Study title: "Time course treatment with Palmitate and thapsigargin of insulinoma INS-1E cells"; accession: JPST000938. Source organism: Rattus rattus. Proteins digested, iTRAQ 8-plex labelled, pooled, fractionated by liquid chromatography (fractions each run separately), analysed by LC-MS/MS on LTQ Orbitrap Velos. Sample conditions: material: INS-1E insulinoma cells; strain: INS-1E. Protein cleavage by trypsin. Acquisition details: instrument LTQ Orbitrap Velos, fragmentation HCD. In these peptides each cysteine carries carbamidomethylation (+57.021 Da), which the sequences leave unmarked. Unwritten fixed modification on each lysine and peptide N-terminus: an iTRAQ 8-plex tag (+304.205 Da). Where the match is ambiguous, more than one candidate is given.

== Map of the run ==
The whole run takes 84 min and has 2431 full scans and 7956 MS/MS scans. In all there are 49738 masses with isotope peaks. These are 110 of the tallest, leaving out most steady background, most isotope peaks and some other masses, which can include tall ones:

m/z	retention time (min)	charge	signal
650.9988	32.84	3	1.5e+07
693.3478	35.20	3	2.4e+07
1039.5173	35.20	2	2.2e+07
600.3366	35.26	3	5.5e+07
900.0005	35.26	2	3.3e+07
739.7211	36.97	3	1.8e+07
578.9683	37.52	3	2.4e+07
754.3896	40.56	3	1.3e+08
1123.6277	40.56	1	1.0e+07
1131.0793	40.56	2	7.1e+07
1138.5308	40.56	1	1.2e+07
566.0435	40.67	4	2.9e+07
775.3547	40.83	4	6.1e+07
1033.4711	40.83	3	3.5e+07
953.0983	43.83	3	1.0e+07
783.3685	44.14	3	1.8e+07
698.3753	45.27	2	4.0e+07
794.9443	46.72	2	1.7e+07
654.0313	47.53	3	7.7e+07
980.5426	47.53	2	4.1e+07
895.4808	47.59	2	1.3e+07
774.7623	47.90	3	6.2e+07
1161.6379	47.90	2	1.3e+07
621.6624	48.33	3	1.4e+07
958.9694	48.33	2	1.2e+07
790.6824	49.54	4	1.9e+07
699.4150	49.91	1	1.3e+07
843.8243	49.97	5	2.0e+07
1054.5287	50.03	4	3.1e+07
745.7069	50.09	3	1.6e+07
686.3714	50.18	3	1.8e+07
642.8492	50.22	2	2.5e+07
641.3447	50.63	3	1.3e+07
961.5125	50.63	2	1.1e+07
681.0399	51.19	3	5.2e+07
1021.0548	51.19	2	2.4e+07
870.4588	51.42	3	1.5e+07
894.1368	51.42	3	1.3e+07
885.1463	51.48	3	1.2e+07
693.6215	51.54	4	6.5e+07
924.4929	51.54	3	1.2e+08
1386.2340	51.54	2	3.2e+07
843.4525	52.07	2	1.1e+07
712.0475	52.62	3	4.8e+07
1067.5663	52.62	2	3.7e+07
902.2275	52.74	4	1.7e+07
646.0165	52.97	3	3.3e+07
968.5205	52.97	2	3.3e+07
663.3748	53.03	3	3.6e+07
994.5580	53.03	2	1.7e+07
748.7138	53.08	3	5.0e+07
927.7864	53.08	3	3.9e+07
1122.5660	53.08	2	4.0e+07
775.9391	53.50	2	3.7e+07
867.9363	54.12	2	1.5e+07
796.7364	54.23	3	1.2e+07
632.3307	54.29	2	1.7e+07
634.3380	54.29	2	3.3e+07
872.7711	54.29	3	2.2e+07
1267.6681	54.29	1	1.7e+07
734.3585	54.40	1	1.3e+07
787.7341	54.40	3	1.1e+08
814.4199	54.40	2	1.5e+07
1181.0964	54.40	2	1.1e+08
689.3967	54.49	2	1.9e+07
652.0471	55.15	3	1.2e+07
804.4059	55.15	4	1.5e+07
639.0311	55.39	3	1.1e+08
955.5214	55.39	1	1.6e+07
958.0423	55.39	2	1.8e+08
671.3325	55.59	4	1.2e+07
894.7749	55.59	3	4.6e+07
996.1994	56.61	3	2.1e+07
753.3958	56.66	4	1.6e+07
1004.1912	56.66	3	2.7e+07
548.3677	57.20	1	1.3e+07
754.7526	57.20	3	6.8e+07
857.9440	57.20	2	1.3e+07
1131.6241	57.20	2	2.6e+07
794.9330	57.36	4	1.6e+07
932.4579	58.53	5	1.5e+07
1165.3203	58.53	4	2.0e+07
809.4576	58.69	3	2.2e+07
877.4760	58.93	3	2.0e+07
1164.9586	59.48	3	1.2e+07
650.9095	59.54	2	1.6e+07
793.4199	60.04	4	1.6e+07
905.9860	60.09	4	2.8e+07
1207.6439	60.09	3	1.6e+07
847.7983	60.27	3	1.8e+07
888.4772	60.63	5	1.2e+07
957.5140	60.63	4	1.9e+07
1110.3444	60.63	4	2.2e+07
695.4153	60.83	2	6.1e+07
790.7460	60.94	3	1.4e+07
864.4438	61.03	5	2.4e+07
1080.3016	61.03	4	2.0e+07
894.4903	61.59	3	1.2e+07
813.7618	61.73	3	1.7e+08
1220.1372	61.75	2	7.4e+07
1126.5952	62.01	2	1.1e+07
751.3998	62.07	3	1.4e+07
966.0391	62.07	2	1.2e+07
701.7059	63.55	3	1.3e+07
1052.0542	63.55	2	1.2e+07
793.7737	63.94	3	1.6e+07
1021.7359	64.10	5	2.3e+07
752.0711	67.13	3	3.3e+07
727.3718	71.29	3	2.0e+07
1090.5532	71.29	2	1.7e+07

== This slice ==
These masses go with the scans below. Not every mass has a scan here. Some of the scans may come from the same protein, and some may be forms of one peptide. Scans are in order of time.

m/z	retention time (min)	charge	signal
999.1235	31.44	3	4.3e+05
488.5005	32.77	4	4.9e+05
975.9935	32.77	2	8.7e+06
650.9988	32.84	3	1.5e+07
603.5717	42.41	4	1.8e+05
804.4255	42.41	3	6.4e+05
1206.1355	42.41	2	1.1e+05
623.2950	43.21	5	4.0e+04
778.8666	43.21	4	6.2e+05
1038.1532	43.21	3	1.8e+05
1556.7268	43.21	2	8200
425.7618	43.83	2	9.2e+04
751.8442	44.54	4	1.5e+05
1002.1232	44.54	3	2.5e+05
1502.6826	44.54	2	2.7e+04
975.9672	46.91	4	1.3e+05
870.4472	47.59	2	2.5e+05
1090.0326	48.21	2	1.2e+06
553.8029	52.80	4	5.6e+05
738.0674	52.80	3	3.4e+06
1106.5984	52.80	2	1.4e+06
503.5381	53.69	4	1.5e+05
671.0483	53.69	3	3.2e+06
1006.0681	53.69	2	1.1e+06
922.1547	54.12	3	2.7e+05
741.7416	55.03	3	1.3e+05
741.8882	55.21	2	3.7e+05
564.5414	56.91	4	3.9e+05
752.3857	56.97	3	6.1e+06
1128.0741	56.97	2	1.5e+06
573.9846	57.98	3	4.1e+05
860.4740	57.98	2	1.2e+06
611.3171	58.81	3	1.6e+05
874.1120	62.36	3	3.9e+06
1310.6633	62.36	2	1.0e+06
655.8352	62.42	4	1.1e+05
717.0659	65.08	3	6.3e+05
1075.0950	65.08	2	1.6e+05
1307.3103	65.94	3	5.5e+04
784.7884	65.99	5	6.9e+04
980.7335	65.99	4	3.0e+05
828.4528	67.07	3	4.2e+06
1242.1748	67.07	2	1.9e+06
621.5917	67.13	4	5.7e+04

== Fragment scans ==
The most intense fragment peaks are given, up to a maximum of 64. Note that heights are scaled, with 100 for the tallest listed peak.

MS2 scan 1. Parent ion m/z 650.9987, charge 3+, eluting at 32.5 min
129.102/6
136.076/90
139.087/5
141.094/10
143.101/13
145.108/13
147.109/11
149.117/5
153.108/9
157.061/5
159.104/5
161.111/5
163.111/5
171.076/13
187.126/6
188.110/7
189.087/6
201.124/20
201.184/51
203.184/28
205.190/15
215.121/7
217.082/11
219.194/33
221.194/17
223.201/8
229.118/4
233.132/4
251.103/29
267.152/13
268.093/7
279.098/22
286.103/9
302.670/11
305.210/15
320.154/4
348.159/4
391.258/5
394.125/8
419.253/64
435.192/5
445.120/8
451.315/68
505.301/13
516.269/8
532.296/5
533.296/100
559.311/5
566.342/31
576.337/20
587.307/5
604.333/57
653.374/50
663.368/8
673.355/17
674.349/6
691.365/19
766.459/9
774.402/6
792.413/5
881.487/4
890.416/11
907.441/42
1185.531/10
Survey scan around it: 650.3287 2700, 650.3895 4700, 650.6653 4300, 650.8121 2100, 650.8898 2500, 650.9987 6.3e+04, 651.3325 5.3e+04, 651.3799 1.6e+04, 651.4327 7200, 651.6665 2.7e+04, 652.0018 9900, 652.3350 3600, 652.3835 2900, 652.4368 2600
Proposed peptides:
* NNASTDYDLSDK (prob. 99%)
From: Large ribosomal subunit protein uL3 (Rpl3, P21531, Rattus norvegicus)
Peak assignments:
136.08 Y immonium
171.08 int(ST-H2O)
189.09 int(ST)
201.12 int(LS)
217.08 int(TD)
229.12 int(DL)
251.10 int(DY-CO)
279.10 int(DY)
305.21 whole tag
391.26 a1
394.13 int(DYD)
419.25 b1
451.32 y1
505.30 a2
516.27 b2-NH3
533.30 b2
566.34 y2
576.34 a3
587.31 b3-NH3
604.33 b3
653.37 y3
663.37 a4
673.36 b4-H2O
674.35 b4-H2O M+1
691.37 b4
766.46 y4
774.40 b5-H2O
792.41 b5
881.49 y5
890.42 b6-NH3
907.44 b6
1185.53 b8

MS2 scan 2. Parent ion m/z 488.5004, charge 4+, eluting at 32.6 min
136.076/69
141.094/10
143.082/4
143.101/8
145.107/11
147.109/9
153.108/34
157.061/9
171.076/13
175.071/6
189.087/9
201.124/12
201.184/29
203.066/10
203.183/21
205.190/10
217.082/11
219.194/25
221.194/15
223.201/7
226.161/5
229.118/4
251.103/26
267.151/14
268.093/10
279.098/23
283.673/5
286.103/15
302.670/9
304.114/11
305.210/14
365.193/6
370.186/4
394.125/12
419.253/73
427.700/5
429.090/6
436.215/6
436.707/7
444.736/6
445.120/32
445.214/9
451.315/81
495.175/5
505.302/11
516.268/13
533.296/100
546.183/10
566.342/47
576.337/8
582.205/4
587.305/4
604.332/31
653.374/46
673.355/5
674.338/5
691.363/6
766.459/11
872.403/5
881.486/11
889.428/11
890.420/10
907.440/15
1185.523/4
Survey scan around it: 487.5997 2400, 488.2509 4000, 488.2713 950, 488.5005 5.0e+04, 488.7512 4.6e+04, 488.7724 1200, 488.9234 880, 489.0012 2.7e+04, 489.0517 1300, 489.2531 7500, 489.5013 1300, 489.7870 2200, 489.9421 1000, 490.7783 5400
The same neutral mass as scan 1, in a different charge state and at about the same time. Recurring here: that scan's b4, b6, b8, y1, y2, y3, y4 and y5.
Proposed peptides:
* NNASTDYDLSDK (prob. 99%)
From: Large ribosomal subunit protein uL3 (Rpl3, P21531, Rattus norvegicus)
Peak assignments:
136.08 Y immonium
171.08 int(ST-H2O)
175.07 int(SD-CO)
189.09 int(ST)
201.12 int(LS)
203.07 int(SD)
217.08 int(TD)
226.16 y1++
229.12 int(DL)
251.10 int(DY-CO)
279.10 int(DY)
283.67 y2++
286.10 int(STD-H2O)
304.11 int(STD)
305.21 whole tag
394.13 int(DYD)
419.25 b1
451.32 y1
495.18 int(TDYD)
505.30 a2
516.27 b2-NH3
533.30 b2
566.34 y2
576.34 a3
587.31 b3-NH3
604.33 b3
653.37 y3
673.36 b4-H2O
674.34 y9++
691.36 b4
766.46 y4
881.49 y5
889.43 b6-H2O
890.42 b6-NH3
907.44 b6
1185.52 b8

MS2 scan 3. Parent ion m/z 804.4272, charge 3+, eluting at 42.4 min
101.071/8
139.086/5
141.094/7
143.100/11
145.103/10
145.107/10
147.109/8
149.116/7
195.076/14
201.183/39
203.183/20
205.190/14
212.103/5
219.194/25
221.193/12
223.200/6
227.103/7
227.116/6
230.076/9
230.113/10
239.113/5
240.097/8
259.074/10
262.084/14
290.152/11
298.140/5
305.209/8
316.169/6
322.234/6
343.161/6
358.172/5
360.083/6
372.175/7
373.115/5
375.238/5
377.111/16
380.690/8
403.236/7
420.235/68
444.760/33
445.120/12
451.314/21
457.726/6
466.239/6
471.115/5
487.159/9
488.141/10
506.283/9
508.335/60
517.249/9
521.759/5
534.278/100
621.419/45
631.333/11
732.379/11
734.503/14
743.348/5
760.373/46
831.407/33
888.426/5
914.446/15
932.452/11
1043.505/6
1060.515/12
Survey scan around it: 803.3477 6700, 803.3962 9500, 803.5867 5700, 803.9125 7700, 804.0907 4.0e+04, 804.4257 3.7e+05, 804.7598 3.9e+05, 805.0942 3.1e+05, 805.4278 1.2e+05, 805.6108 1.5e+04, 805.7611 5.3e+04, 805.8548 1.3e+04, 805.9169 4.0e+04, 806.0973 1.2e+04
Proposed peptides:
* DNPEATQQM[Oxidation]NDLIIGK (prob. 99%)
From: E3 ubiquitin-protein ligase UBR4 (Ubr4, Q2TL32, Rattus norvegicus)
Peak assignments:
101.07 Q immonium
212.10 int(NP)
227.10 int(PE)
230.08 int(ND)
230.11 int(TQ)
262.08 int(M[Oxidation]N)
298.14 int(PEA)
305.21 whole tag
343.16 int(NDL)
358.17 int(TQQ)
377.11 int(M[Oxidation]ND)
420.24 b1
451.31 y1
506.28 a2
508.34 y2
517.25 b2-NH3
534.28 b2
621.42 y3
631.33 b3
732.38 a4
734.50 y4
743.35 b4-NH3
760.37 b4
831.41 b5
914.45 b6-H2O
932.45 b6
1060.52 b7

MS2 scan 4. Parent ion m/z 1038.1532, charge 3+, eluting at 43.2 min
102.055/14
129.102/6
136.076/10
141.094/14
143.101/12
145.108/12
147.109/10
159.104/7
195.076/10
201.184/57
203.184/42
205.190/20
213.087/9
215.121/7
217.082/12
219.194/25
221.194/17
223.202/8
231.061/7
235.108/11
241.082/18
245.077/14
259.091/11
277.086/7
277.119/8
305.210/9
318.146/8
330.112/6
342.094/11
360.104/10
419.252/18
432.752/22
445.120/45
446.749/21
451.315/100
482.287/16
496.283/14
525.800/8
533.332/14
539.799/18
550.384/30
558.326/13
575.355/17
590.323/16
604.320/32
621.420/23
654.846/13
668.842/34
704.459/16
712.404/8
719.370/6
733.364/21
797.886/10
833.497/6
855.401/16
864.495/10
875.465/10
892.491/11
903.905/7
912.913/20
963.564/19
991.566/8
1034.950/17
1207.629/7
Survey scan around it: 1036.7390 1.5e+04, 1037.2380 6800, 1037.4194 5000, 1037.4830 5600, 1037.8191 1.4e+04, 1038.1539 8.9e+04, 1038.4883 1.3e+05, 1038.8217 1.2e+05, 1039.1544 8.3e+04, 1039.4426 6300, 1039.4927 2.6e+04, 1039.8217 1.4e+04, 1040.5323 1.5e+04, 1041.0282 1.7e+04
Proposed peptides:
* NRPGYVSEEEEDDEDFEM[Oxidation]AVK (prob. 99%)
From: E3 SUMO-protein ligase RanBP2 (Ranbp2, A0A8I5YC36, Rattus norvegicus)
Peak assignments:
102.06 E immonium
136.08 Y immonium
217.08 int(SE)
231.06 int(DD)
241.08 int(EE-H2O)
245.08 int(ED)
259.09 int(EE)
277.09 int(EM[Oxidation])
277.12 int(FE)
305.21 whole tag
318.15 int(PGY)
342.09 int(EDD-H2O)
360.10 int(EDD)
419.25 b1
446.75 b5++
451.32 y1
496.28 b6++
539.80 b7++
550.38 y2
558.33 b2-NH3
575.36 b2
604.32 b8++
621.42 y3
668.84 b9++
704.46 y4-CH4SO
712.40 b4-NH3
733.36 b10++
797.89 b11++
833.50 y5-CH4SO
855.40 b12++
864.50 a5
875.47 b5-NH3
892.49 b5
903.91 b13-H2O++
912.91 b13++
963.56 a6
991.57 b6
1034.95 b15++
1207.63 b8

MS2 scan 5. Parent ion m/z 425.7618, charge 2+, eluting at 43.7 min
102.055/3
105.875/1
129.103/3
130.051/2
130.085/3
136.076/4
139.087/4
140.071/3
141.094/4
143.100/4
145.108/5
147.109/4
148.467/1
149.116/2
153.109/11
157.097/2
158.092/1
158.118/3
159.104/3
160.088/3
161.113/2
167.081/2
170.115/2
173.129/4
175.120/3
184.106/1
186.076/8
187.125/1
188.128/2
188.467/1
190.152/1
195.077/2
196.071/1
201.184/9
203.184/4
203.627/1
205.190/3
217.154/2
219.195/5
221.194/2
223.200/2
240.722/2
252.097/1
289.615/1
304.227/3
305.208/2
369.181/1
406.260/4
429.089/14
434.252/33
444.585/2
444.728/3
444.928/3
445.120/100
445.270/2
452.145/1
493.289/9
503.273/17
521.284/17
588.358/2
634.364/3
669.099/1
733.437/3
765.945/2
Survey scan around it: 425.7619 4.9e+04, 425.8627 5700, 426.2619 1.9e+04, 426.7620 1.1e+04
Proposed peptides: not identified

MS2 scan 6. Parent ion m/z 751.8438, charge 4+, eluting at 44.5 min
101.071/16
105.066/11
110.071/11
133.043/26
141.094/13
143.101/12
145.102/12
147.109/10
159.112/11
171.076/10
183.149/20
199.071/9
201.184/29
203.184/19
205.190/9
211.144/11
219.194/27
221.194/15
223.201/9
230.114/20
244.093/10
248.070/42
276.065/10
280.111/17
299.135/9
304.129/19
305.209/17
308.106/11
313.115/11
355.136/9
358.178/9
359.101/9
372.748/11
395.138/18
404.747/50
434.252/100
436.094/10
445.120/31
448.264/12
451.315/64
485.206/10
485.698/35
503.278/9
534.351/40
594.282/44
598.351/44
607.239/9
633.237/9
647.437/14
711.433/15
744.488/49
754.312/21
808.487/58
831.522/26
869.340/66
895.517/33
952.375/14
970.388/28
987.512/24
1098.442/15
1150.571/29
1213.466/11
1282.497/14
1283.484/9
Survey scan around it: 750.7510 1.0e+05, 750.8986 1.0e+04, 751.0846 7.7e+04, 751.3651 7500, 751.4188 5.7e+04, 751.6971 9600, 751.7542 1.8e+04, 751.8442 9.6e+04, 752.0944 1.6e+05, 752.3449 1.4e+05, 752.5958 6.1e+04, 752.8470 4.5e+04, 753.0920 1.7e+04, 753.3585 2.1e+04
Proposed peptides:
* ECCDTQDSVSCFSTQSPLM[Oxidation]K (prob. 99%)
From: Vitamin D-binding protein (Gc, P04276, Rattus norvegicus)
Peak assignments:
101.07 Q immonium
133.04 C(cam) immonium
183.15 int(PL-CO)
211.14 int(PL)
230.11 int(TQ)
244.09 int(QD)
248.07 int(SC)
276.07 int(CD)
280.11 int(CF-CO)
305.21 whole tag
308.11 int(CF)
358.18 int(PLM[Oxidation])
372.75 y4-CH4SO++
395.14 int(SCF)
404.75 y4++
434.25 b1
436.09 int(CCD)
448.26 y5++
451.32 y1
534.35 y2-CH4SO
594.28 b2
598.35 y2
647.44 y3-CH4SO
711.43 y3
744.49 y4-CH4SO
754.31 b3
808.49 y4
831.52 y5-CH4SO
869.34 b4
895.52 y5
952.38 b5-H2O
970.39 b5
1098.44 b6
1213.47 b7
1282.50 b8-H2O
1283.48 b8-NH3

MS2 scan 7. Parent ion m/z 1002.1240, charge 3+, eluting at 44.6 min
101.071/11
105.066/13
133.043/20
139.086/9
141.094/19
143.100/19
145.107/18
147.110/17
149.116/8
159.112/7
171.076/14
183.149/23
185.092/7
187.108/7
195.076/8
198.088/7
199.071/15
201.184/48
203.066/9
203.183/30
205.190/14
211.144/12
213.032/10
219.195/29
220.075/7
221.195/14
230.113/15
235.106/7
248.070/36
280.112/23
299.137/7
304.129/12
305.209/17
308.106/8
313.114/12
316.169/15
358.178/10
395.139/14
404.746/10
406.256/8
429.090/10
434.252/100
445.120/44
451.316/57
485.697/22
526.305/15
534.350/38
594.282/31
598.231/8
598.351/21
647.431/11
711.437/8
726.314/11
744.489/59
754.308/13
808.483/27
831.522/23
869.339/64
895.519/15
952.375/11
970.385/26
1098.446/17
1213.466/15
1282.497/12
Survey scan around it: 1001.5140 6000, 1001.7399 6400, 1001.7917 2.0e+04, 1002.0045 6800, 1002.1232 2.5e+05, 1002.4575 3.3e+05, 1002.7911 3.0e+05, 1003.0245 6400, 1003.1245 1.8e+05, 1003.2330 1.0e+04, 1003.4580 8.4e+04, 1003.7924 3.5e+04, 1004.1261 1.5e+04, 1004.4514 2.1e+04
The same neutral mass as scan 6, in a different charge state and at about the same time. Shared peaks include that scan's b6, b7, y1, y2, y3, y4, y4++ and y5.
Proposed peptides:
* ECCDTQDSVSCFSTQSPLM[Oxidation]K (prob. 99%)
From: Vitamin D-binding protein (Gc, P04276, Rattus norvegicus)
Peak assignments:
101.07 Q immonium
133.04 C(cam) immonium
305.21 whole tag
358.18 int(PLM[Oxidation])
395.14 int(SCF)
404.75 y4++
406.26 a1
434.25 b1
451.32 y1
534.35 y2-CH4SO
594.28 b2
598.35 y2
647.43 y3-CH4SO
711.44 y3
726.31 a3
744.49 y4-CH4SO
754.31 b3
808.48 y4
831.52 y5-CH4SO
869.34 b4
895.52 y5
952.38 b5-H2O
970.39 b5
1098.45 b6
1213.47 b7
1282.50 b8-H2O

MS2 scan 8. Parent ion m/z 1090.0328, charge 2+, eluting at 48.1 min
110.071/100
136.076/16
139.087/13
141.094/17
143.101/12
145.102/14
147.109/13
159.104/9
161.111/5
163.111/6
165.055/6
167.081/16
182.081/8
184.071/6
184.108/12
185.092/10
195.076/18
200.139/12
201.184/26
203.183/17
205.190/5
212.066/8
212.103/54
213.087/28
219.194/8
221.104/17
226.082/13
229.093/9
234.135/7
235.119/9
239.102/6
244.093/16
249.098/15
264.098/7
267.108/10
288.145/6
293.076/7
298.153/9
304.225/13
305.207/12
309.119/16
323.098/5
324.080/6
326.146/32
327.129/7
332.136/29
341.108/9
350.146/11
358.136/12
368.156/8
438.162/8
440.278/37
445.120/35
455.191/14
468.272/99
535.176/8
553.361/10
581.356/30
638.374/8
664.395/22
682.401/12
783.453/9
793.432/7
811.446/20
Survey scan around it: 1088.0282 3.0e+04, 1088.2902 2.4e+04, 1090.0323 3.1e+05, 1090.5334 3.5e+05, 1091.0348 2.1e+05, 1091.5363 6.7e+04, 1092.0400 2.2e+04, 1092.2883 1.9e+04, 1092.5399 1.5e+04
Proposed peptides: unidentified

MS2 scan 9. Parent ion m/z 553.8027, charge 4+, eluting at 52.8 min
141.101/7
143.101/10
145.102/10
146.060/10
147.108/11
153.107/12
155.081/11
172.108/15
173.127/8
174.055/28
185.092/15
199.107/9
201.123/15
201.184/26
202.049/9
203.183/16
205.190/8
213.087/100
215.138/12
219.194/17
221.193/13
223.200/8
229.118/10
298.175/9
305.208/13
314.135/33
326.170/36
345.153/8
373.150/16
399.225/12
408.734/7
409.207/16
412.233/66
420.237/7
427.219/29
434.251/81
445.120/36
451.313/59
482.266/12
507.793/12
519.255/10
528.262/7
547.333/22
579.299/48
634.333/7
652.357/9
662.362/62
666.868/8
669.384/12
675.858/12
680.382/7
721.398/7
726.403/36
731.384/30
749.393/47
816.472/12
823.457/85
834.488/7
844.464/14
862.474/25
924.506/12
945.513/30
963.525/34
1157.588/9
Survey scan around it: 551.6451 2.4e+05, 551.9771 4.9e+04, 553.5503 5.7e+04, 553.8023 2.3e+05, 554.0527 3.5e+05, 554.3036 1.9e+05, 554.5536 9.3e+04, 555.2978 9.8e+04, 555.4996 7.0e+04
Proposed peptides:
* ELDSITPDITPGW[Dioxidation]K (prob. 90%)
From: MICOS complex subunit Mic60 (Immt, Q3KR86, Rattus norvegicus)
Peak assignments:
155.08 int(PG)
173.13 int(SI-CO)
185.09 int(PD-CO)
199.11 int(TP)
201.12 int(SI)
213.09 int(PD)
215.14 int(IT)
229.12 int(LD)
305.21 whole tag
314.14 int(TPD)
326.17 int(PDI)
373.15 int(PGW[Dioxidation])
399.23 int(SITP)
412.23 y4++
427.22 int(ITPD)
434.25 b1
451.31 y1
547.33 b2
652.36 y2-NH3
662.36 b3
669.38 y2
675.86 y9++
721.40 a4
726.40 y3
731.38 b4-H2O
749.39 b4
823.46 y4
834.49 a5
844.46 b5-H2O
862.47 b5
924.51 y5
945.51 b6-H2O
963.53 b6
1157.59 b8-H2O

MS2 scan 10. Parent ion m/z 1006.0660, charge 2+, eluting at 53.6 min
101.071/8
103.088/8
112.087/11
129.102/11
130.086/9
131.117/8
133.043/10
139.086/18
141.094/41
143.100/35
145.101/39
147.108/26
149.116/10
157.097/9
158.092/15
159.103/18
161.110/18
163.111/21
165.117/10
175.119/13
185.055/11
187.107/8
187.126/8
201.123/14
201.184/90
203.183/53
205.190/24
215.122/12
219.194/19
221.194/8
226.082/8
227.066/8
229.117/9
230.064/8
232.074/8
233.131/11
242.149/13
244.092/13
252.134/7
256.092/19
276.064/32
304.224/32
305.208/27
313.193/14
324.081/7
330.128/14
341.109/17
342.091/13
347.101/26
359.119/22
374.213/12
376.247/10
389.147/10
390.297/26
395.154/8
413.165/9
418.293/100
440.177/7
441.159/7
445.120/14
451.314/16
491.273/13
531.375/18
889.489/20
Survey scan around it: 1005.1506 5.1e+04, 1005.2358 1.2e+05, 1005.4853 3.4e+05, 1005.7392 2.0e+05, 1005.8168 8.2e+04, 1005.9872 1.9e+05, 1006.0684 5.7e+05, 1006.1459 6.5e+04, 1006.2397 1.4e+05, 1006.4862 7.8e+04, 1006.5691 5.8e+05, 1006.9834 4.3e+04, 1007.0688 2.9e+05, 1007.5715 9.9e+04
Proposed peptides:
* ILQDDVACDIIK (prob. 90%)
From: KRR1 small subunit processome component (Krr1, A6IGI0, Rattus norvegicus)
Peak assignments:
101.07 Q immonium
133.04 C(cam) immonium
305.21 whole tag
390.30 a1
418.29 b1
451.31 y1
531.38 b2
889.49 b5

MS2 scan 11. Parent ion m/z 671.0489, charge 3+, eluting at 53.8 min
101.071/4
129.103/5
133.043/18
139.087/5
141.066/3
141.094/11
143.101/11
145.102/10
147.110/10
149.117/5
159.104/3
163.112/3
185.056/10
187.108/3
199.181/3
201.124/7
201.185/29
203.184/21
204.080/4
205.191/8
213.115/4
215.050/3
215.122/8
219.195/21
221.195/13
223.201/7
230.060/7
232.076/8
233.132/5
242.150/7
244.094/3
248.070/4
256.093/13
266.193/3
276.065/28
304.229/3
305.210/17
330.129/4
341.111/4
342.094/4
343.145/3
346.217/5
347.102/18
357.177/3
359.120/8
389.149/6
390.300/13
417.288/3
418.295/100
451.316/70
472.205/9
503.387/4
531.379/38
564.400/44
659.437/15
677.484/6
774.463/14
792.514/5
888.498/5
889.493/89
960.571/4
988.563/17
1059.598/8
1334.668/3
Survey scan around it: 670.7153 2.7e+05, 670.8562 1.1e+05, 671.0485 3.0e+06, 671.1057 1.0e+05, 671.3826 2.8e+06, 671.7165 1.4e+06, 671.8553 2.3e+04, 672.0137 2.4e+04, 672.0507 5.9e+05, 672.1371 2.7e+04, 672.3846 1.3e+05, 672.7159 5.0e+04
Same neutral mass as scan 10, in a different charge state and at about the same time. The peaks in common include that scan's b1, b2, b5 and y1.
Proposed peptides:
* ILQDDVACDIIK (prob. 99%)
From: KRR1 small subunit processome component (Krr1, A6IGI0, Rattus norvegicus)
Peak assignments:
101.07 Q immonium
133.04 C(cam) immonium
204.08 int(AC-CO)
232.08 int(AC)
242.15 int(LQ)
244.09 int(QD)
248.07 int(CD-CO)
276.07 int(CD)
305.21 whole tag
330.13 int(DDV)
347.10 int(ACD)
357.18 int(LQD)
359.12 int(QDD)
389.15 int(CDI)
390.30 a1
418.30 b1
451.32 y1
472.21 int(LQDD)
503.39 a2
531.38 b2
564.40 y2
659.44 b3
677.48 y3
774.46 b4
792.51 y4
889.49 b5
960.57 a6
988.56 b6
1059.60 b7

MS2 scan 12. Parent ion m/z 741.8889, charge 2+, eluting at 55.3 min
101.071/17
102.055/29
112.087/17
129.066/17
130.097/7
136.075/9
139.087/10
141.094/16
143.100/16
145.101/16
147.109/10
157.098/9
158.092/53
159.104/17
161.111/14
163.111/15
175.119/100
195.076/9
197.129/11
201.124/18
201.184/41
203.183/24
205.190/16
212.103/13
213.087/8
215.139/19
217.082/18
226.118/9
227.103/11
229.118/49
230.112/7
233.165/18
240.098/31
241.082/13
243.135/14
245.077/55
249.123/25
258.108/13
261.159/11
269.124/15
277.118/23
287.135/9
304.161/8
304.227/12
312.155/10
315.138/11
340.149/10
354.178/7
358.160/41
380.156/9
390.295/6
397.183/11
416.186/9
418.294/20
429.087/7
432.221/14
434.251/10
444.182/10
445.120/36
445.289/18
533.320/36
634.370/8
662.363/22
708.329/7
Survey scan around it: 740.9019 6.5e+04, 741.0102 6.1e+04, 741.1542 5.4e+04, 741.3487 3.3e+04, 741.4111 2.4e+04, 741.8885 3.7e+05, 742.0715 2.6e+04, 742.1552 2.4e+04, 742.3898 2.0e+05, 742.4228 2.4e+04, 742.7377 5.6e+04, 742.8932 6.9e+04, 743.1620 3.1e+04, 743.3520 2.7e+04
Proposed peptides:
* LDELFEQER (prob. 99%)
From: CXXC-type zinc finger protein 1 (Cxxc1, F7EKZ5, Rattus norvegicus)
Peak assignments:
101.07 Q immonium
102.06 E immonium
112.09 R-NH3 immonium
158.09 y1-NH3
175.12 y1
287.14 y2-NH3
304.16 y2
340.15 int(DEL-H2O)
358.16 int(DEL)
390.30 a1
418.29 b1
432.22 y3
533.32 b2
634.37 a3
662.36 b3
708.33 y5

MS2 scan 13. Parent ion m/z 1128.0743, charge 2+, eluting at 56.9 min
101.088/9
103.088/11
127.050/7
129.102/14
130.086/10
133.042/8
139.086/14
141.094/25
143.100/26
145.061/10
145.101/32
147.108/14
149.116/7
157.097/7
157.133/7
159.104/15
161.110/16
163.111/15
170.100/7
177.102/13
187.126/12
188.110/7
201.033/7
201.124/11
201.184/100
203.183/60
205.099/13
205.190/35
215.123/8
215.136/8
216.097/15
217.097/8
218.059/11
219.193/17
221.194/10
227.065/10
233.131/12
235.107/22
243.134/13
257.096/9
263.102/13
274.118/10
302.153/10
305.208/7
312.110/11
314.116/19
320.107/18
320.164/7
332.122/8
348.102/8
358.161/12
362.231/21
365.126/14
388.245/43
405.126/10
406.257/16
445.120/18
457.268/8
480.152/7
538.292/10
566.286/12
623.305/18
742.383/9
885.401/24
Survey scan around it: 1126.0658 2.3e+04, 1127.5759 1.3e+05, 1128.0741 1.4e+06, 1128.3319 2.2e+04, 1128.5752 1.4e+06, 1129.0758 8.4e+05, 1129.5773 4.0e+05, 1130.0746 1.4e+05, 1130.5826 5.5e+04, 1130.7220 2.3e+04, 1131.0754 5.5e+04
Proposed peptides:
* TCGFDFSGALEDISK (prob. 90%)
From: Aspartate aminotransferase, mitochondrial (Got2, P00507, Rattus norvegicus)
Peak assignments:
133.04 C(cam) immonium
305.21 whole tag
406.26 b1
538.29 a2
566.29 b2
623.31 b3
885.40 b5

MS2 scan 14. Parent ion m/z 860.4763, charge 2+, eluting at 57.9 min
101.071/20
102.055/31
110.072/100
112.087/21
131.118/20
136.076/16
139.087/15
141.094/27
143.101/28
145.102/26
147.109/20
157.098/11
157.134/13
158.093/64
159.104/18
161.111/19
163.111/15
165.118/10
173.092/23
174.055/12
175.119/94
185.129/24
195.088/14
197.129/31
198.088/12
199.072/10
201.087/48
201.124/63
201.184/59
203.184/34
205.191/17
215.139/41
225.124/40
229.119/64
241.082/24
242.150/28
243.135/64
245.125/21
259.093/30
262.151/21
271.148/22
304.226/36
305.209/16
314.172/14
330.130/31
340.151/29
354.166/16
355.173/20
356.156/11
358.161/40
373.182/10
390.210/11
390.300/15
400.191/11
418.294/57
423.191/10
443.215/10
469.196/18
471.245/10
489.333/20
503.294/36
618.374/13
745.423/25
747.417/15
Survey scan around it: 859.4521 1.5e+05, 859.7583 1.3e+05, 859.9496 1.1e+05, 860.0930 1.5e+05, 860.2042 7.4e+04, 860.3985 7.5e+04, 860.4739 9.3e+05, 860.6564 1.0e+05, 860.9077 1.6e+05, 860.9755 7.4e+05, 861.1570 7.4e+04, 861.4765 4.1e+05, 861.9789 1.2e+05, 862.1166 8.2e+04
Proposed peptides:
* LAEELDLELQSR (prob. 99%)
From: non-specific serine/threonine protein kinase (Cdc42bpg, D3Z837, Rattus norvegicus)
Peak assignments:
101.07 Q immonium
102.06 E immonium
112.09 R-NH3 immonium
158.09 y1-NH3
175.12 y1
245.13 y2-NH3
262.15 y2
305.21 whole tag
330.13 int(AEE)
340.15 int(ELD-H2O)
358.16 int(ELD)
373.18 y3-NH3
390.21 y3
390.30 a1
418.29 b1
443.22 int(AEEL)
471.25 int(ELDL)
489.33 b2
503.29 y4
618.37 b3
745.42 y6
747.42 b4

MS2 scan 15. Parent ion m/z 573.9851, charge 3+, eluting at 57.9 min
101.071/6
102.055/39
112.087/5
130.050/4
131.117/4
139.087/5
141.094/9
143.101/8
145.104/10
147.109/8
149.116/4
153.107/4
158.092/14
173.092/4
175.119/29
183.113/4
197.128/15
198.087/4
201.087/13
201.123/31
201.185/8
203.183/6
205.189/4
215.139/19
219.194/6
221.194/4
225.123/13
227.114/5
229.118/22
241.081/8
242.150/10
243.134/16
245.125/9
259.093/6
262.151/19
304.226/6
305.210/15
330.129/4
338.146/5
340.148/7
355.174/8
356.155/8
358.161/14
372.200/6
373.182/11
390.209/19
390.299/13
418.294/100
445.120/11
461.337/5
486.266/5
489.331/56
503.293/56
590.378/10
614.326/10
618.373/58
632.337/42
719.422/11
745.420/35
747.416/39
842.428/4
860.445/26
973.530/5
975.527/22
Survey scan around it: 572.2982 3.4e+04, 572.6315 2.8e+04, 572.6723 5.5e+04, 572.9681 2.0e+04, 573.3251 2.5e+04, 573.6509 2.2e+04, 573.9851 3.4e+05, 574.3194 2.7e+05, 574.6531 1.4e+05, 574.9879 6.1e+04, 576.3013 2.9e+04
The same neutral mass as scan 14, in a different charge state and at about the same time. Shared peaks include scan 14's b2, b3, b4, y1, y2, y3, y4 and y6.
Proposed peptides:
* LAEELDLELQSR (prob. 99%)
From: non-specific serine/threonine protein kinase (Cdc42bpg, D3Z837, Rattus norvegicus)
Peak assignments:
101.07 Q immonium
102.06 E immonium
112.09 R-NH3 immonium
158.09 y1-NH3
173.09 int(AE-CO)
175.12 y1
201.09 int(AE)
201.12 int(LD-CO)
215.14 int(EL-CO)
225.12 int(EL-H2O)
229.12 int(LD)
241.08 int(EE-H2O)
242.15 int(LQ)
243.13 int(EL)
245.13 y2-NH3
259.09 int(EE)
262.15 y2
305.21 whole tag
330.13 int(AEE)
340.15 int(ELD-H2O)
358.16 int(ELD)
372.20 y3-H2O
373.18 y3-NH3
390.21 y3
390.30 a1
418.29 b1
461.34 a2
486.27 y4-NH3
489.33 b2
503.29 y4
590.38 a3
614.33 y5-H2O
618.37 b3
632.34 y5
719.42 a4
745.42 y6
747.42 b4
842.43 y7-H2O
860.45 y7
973.53 y8
975.53 b6

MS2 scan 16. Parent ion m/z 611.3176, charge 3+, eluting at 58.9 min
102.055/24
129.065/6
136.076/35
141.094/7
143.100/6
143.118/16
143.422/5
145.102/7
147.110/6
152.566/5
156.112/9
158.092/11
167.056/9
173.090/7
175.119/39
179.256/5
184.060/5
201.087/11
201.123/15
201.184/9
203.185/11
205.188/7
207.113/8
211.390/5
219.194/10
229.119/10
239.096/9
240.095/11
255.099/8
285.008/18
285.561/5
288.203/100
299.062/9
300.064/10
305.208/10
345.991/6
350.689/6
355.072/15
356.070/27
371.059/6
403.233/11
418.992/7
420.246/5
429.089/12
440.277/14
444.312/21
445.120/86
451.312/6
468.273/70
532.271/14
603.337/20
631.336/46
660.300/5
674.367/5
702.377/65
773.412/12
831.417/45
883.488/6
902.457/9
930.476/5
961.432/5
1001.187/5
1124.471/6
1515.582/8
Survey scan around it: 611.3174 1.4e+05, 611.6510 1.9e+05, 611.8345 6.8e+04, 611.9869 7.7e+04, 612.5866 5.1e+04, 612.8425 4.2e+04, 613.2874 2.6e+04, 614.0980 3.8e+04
Proposed peptides:
* YYAEVEAGIEDLR (prob. 99%)
From: Exocyst complex component 2 (Exoc2, O54921, Rattus norvegicus)
Peak assignments:
102.06 E immonium
129.07 int(AG)
136.08 Y immonium
158.09 y1-NH3
173.09 int(AE-CO)
175.12 y1
201.09 int(AE)
201.12 int(EV-CO)
229.12 int(EV)
288.20 y2
305.21 whole tag
403.23 y3
440.28 a1
468.27 b1
532.27 y4
603.34 a2
631.34 b2
702.38 b3
773.41 y7
831.42 b4
902.46 y8
930.48 b5

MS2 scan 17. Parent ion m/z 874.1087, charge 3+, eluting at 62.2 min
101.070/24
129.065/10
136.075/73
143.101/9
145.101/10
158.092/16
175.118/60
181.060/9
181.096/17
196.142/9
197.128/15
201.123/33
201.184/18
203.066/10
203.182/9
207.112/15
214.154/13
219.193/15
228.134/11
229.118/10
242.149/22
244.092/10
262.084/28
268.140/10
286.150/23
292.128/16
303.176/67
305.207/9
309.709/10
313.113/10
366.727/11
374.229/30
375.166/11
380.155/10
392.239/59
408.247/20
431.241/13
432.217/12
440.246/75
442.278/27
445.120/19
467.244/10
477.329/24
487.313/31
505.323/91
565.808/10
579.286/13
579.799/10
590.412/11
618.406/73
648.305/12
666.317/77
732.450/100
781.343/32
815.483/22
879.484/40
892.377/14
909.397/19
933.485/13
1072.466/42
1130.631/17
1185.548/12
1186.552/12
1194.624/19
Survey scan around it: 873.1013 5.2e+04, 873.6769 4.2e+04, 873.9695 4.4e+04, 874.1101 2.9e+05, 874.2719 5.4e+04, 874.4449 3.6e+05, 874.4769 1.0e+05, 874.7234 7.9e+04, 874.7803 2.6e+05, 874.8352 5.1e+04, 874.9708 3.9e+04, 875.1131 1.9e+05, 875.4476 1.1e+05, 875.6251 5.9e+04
Proposed peptides:
* SLLNM[Oxidation]LSDLQIYQDSFEQR (prob. 99%)
From: Cullin-4B (Cul4b, A6JMK5, Rattus norvegicus)
Peak assignments:
101.07 Q immonium
136.08 Y immonium
158.09 y1-NH3
175.12 y1
201.12 int(LS)
203.07 int(SD)
214.15 int(LQ-CO)
228.13 int(LN)
229.12 int(DL)
242.15 int(LQ)
244.09 int(QD)
262.08 int(NM[Oxidation])
286.15 y2-NH3
292.13 int(YQ)
303.18 y2
305.21 whole tag
375.17 int(LNM[Oxidation])
392.24 b1
432.22 y3
477.33 a2
487.31 b2-H2O
505.32 b2
579.29 y4
590.41 a3
618.41 b3
648.31 y5-H2O
666.32 y5
732.45 b4
781.34 y6
815.48 b5-CH4SO
879.48 b5
892.38 y7-NH3
909.40 y7
1072.47 y8
1130.63 b8-CH4SO
1185.55 y9
1186.55 y9 M+1
1194.62 b8

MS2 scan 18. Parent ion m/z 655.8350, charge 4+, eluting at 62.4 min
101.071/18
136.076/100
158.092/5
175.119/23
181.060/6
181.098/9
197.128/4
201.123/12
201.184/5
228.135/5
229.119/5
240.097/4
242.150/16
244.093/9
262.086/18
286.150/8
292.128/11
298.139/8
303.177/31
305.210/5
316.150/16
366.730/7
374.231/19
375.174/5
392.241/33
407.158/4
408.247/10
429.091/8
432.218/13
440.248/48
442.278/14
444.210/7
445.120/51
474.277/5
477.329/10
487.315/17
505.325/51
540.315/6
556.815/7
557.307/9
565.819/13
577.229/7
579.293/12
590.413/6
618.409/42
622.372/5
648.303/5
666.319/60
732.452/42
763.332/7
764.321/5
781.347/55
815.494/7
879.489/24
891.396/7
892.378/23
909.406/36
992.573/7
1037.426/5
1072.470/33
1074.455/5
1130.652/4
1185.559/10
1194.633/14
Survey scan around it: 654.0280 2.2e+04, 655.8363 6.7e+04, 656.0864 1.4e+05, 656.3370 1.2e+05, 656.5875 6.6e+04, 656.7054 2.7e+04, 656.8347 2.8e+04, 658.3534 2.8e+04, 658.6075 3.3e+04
Same neutral mass as scan 17, at another charge and at about the same time. Shared peaks include scan 17's y2, y3, y4, y5, y6, y7, y8 and y9.
Proposed peptides:
* SLLNM[Oxidation]LSDLQIYQDSFEQR (prob. 99%)
From: Cullin-4B (Cul4b, A6JMK5, Rattus norvegicus)
Peak assignments:
101.07 Q immonium
136.08 Y immonium
158.09 y1-NH3
175.12 y1
201.12 int(LS)
228.14 int(LN)
229.12 int(DL)
242.15 int(LQ)
244.09 int(QD)
262.09 int(NM[Oxidation])
286.15 y2-NH3
292.13 int(YQ)
298.14 int(LSD-H2O)
303.18 y2
305.21 whole tag
316.15 int(LSD)
375.17 int(LNM[Oxidation])
392.24 b1
407.16 int(YQD)
432.22 y3
444.21 int(SDLQ)
477.33 a2
487.32 b2-H2O
505.33 b2
579.29 y4
590.41 a3
618.41 b3
648.30 y5-H2O
666.32 y5
732.45 b4
763.33 y6-H2O
764.32 y6-NH3
781.35 y6
815.49 b5-CH4SO
879.49 b5
891.40 y7-H2O
892.38 y7-NH3
909.41 y7
992.57 b6
1072.47 y8
1185.56 y9
1194.63 b8

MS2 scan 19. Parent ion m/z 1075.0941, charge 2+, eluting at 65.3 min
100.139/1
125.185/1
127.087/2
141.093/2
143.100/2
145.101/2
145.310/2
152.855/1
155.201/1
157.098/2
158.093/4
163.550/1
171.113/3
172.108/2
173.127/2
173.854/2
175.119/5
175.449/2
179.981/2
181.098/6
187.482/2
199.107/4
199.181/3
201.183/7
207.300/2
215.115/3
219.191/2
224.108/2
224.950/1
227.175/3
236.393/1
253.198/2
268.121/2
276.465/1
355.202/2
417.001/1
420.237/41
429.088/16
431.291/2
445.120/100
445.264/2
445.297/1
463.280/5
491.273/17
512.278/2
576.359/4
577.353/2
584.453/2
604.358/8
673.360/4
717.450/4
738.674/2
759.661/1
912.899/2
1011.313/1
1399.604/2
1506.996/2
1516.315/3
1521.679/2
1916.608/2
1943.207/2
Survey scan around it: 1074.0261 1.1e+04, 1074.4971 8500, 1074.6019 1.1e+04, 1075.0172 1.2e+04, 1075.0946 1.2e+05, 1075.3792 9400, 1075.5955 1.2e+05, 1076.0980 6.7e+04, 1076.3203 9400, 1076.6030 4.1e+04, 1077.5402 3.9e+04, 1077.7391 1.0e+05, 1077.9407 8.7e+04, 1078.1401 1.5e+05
Proposed peptides:
* DALLLLM[Oxidation]ALSDGSPTVGR (prob. 90%)
From: FHF complex subunit HOOK-interacting protein 1B (Fhip1b, Q66H54, Rattus norvegicus)
Peak assignments:
158.09 y1-NH3
175.12 y1
215.12 y2-NH3
355.20 int(PTVG)
420.24 b1
463.28 a2
491.27 b2
512.28 y5-NH3
576.36 a3
577.35 a3 M+1
604.36 b3
673.36 y7
717.45 b4

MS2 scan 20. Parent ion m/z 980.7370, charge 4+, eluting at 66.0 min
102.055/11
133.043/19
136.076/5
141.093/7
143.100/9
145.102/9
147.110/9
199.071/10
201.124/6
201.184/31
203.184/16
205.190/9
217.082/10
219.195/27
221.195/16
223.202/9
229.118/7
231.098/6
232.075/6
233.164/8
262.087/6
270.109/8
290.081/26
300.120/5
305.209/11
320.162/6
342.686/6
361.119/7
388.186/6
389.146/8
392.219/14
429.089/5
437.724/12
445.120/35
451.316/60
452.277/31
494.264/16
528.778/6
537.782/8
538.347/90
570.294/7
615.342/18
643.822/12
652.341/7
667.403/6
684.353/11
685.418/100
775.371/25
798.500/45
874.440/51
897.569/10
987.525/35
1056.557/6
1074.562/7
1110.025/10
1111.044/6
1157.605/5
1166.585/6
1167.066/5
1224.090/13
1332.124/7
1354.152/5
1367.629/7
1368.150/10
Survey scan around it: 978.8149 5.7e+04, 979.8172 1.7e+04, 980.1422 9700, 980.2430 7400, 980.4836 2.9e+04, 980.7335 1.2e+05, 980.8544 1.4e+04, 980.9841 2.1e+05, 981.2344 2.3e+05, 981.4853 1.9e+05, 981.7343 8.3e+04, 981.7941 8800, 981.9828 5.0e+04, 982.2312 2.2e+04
Proposed peptides:
* FYCVLSTEASEEDLNRLDSEACEVLFSK (prob. 99%)
From: E3 ubiquitin-protein ligase UBR4 (Ubr4, Q2TL32, Rattus norvegicus)
Peak assignments:
102.06 E immonium
133.04 C(cam) immonium
136.08 Y immonium
199.07 int(SE-H2O)
201.12 int(LS)
217.08 int(SE)
229.12 int(DL)
231.10 int(TE)
232.08 int(AC)
262.09 int(CE-CO)
290.08 int(CE)
305.21 whole tag
361.12 int(EAC)
389.15 int(CEV)
451.32 y1
452.28 b1
538.35 y2
615.34 b2
667.40 y3-H2O
685.42 y3
775.37 b3
798.50 y4
874.44 b4
897.57 y5
987.53 b5
1056.56 b6-H2O
1074.56 b6
1110.03 b16++
1157.61 b7-H2O
1166.59 b17++
1224.09 b18++
1332.12 b20++
1367.63 b21++
1368.15 b21++ M+1

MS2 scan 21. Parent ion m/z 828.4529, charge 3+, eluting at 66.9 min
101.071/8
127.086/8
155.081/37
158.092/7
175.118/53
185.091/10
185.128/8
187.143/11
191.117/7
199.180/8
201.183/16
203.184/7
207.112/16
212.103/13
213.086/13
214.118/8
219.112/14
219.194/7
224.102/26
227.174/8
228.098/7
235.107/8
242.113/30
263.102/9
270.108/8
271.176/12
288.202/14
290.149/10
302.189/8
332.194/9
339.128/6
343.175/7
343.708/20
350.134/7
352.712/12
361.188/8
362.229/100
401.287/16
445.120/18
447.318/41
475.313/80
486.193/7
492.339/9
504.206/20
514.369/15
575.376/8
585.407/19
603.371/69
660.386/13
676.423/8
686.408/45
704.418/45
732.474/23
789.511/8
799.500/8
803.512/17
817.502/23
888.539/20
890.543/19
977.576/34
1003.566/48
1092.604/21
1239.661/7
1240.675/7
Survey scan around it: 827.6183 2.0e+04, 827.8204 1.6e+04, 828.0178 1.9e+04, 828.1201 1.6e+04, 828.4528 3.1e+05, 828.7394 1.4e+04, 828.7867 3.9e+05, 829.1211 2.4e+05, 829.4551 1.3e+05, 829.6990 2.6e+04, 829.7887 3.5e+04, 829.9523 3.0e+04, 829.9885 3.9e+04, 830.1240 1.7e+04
Proposed peptides:
* GIQTLADPGSFDSSAFALLLR (prob. 99%)
From: COMM domain-containing protein 3 (Commd3, Q6P9U3, Rattus norvegicus)
Peak assignments:
101.07 Q immonium
127.09 int(PG-CO)
155.08 int(PG)
158.09 y1-NH3
175.12 y1
185.09 int(DP-CO)
185.13 int(LA)
191.12 int(AF-CO)
199.18 int(LL-CO)
207.11 int(SF-CO)
213.09 int(DP)
219.11 int(AF)
224.10 int(PGS-H2O)
227.17 int(LL)
235.11 int(SF)
242.11 int(PGS)
263.10 int(FD)
270.11 int(DPG)
271.18 y2-NH3
288.20 y2
290.15 int(AFA)
332.19 int(FAL)
350.13 int(SFD)
362.23 b1
401.29 y3
447.32 a2
475.31 b2
504.21 int(PGSFD)
514.37 y4
575.38 a3
585.41 y5
603.37 b3
676.42 a4
686.41 b4-H2O
704.42 b4
732.47 y6
789.51 a5
799.50 b5-H2O
803.51 y7
817.50 b5
888.54 b6
890.54 y8
977.58 y9
1003.57 b7
1092.60 y10
1239.66 y11
1240.68 y11 M+1

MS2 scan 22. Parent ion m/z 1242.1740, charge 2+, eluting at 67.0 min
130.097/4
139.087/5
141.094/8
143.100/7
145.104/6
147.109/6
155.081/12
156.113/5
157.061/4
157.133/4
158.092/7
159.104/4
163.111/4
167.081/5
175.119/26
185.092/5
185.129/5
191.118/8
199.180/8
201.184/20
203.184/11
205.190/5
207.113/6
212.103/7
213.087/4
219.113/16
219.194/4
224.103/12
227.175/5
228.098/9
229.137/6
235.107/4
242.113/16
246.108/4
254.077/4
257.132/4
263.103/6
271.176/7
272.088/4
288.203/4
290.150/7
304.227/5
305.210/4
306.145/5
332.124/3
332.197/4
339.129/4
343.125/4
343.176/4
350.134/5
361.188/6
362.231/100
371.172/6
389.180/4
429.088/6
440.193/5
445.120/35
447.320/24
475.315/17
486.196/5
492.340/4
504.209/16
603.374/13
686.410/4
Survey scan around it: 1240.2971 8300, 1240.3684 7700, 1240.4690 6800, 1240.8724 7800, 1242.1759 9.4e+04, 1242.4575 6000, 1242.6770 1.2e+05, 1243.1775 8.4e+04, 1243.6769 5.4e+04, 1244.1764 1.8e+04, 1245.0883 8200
The same neutral mass as scan 21, at another charge and at about the same time. The peaks in common include scan 21's b1, b2, b3, y1 and y2.
Proposed peptides:
* GIQTLADPGSFDSSAFALLLR (prob. 90%)
From: COMM domain-containing protein 3 (Commd3, Q6P9U3, Rattus norvegicus)
Peak assignments:
158.09 y1-NH3
175.12 y1
224.10 int(PGS-H2O)
228.10 int(SSA-H2O)
242.11 int(PGS)
246.11 int(SSA)
271.18 y2-NH3
288.20 y2
290.15 int(AFA)
305.21 whole tag
306.15 int(SAF)
332.12 int(SFD-H2O)
332.20 int(FAL)
350.13 int(SFD)
362.23 b1
389.18 int(PGSF)
447.32 a2
475.32 b2
504.21 int(PGSFD)
603.37 b3
686.41 b4-H2O

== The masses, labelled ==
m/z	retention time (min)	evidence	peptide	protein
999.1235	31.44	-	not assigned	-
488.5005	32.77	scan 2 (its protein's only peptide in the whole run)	NNASTDYDLSDK	Rpl3 (rests on one peptide)
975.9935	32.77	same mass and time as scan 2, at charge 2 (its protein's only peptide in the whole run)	NNASTDYDLSDK	Rpl3 (rests on one peptide)
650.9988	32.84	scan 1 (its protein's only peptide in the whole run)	NNASTDYDLSDK	Rpl3 (rests on one peptide)
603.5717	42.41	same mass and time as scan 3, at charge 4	DNPEATQQM[Oxidation]NDLIIGK	Ubr4
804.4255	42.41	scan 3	DNPEATQQM[Oxidation]NDLIIGK	Ubr4
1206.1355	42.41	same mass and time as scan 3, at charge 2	DNPEATQQM[Oxidation]NDLIIGK	Ubr4
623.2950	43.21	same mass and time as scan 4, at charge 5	NRPGYVSEEEEDDEDFEM[Oxidation]AVK	Ranbp2
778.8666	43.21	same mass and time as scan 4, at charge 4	NRPGYVSEEEEDDEDFEM[Oxidation]AVK	Ranbp2
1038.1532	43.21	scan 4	NRPGYVSEEEEDDEDFEM[Oxidation]AVK	Ranbp2
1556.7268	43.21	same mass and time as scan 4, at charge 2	NRPGYVSEEEEDDEDFEM[Oxidation]AVK	Ranbp2
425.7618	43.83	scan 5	not assigned	-
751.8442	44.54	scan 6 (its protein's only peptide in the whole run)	ECCDTQDSVSCFSTQSPLM[Oxidation]K	Gc (rests on one peptide)
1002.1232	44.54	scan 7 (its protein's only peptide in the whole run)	ECCDTQDSVSCFSTQSPLM[Oxidation]K	Gc (rests on one peptide)
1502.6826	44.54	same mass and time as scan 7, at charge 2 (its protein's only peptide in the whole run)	ECCDTQDSVSCFSTQSPLM[Oxidation]K	Gc (rests on one peptide)
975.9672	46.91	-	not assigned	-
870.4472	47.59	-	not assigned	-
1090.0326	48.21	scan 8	not assigned	-
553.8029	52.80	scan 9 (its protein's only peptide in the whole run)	ELDSITPDITPGW[Dioxidation]K	Immt (rests on one peptide)
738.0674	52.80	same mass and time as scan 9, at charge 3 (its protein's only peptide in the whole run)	ELDSITPDITPGW[Dioxidation]K	Immt (rests on one peptide)
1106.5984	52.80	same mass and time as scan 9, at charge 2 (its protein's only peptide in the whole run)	ELDSITPDITPGW[Dioxidation]K	Immt (rests on one peptide)
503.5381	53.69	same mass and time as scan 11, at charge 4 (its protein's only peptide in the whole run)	ILQDDVACDIIK	Krr1 (rests on one peptide)
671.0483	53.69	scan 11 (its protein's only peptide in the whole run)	ILQDDVACDIIK	Krr1 (rests on one peptide)
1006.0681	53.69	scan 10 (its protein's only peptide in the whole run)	ILQDDVACDIIK	Krr1 (rests on one peptide)
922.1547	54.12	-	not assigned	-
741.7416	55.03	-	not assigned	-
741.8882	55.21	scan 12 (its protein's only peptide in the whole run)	LDELFEQER	Cxxc1 (rests on one peptide)
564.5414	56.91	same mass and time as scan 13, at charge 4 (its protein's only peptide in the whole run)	TCGFDFSGALEDISK	Got2 (rests on one peptide)
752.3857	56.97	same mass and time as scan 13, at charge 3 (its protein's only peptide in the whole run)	TCGFDFSGALEDISK	Got2 (rests on one peptide)
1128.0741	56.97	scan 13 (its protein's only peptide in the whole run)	TCGFDFSGALEDISK	Got2 (rests on one peptide)
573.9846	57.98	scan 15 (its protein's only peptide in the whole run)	LAEELDLELQSR	Cdc42bpg (rests on one peptide)
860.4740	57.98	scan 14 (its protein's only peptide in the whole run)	LAEELDLELQSR	Cdc42bpg (rests on one peptide)
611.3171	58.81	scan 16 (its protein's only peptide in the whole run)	YYAEVEAGIEDLR	Exoc2 (rests on one peptide)
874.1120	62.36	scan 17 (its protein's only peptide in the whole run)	SLLNM[Oxidation]LSDLQIYQDSFEQR	Cul4b (rests on one peptide)
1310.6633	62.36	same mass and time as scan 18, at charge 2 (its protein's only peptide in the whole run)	SLLNM[Oxidation]LSDLQIYQDSFEQR	Cul4b (rests on one peptide)
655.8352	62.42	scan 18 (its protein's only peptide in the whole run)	SLLNM[Oxidation]LSDLQIYQDSFEQR	Cul4b (rests on one peptide)
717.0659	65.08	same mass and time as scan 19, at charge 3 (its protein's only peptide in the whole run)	DALLLLM[Oxidation]ALSDGSPTVGR	Fhip1b (rests on one peptide)
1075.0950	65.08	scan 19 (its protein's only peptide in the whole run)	DALLLLM[Oxidation]ALSDGSPTVGR	Fhip1b (rests on one peptide)
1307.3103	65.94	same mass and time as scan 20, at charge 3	FYCVLSTEASEEDLNRLDSEACEVLFSK	Ubr4
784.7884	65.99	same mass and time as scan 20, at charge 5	FYCVLSTEASEEDLNRLDSEACEVLFSK	Ubr4
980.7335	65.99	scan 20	FYCVLSTEASEEDLNRLDSEACEVLFSK	Ubr4
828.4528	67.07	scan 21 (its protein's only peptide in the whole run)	GIQTLADPGSFDSSAFALLLR	Commd3 (rests on one peptide)
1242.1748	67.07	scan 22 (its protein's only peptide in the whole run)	GIQTLADPGSFDSSAFALLLR	Commd3 (rests on one peptide)
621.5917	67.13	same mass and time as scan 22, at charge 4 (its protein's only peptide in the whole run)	GIQTLADPGSFDSSAFALLLR	Commd3 (rests on one peptide)

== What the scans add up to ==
- Scans 3 and 20: 2 peptides of E3 ubiquitin-protein ligase UBR4 (Ubr4, Q2TL32, Rattus norvegicus). These scans cover residues 934-961 and 3946-3961 of its 5194 residues.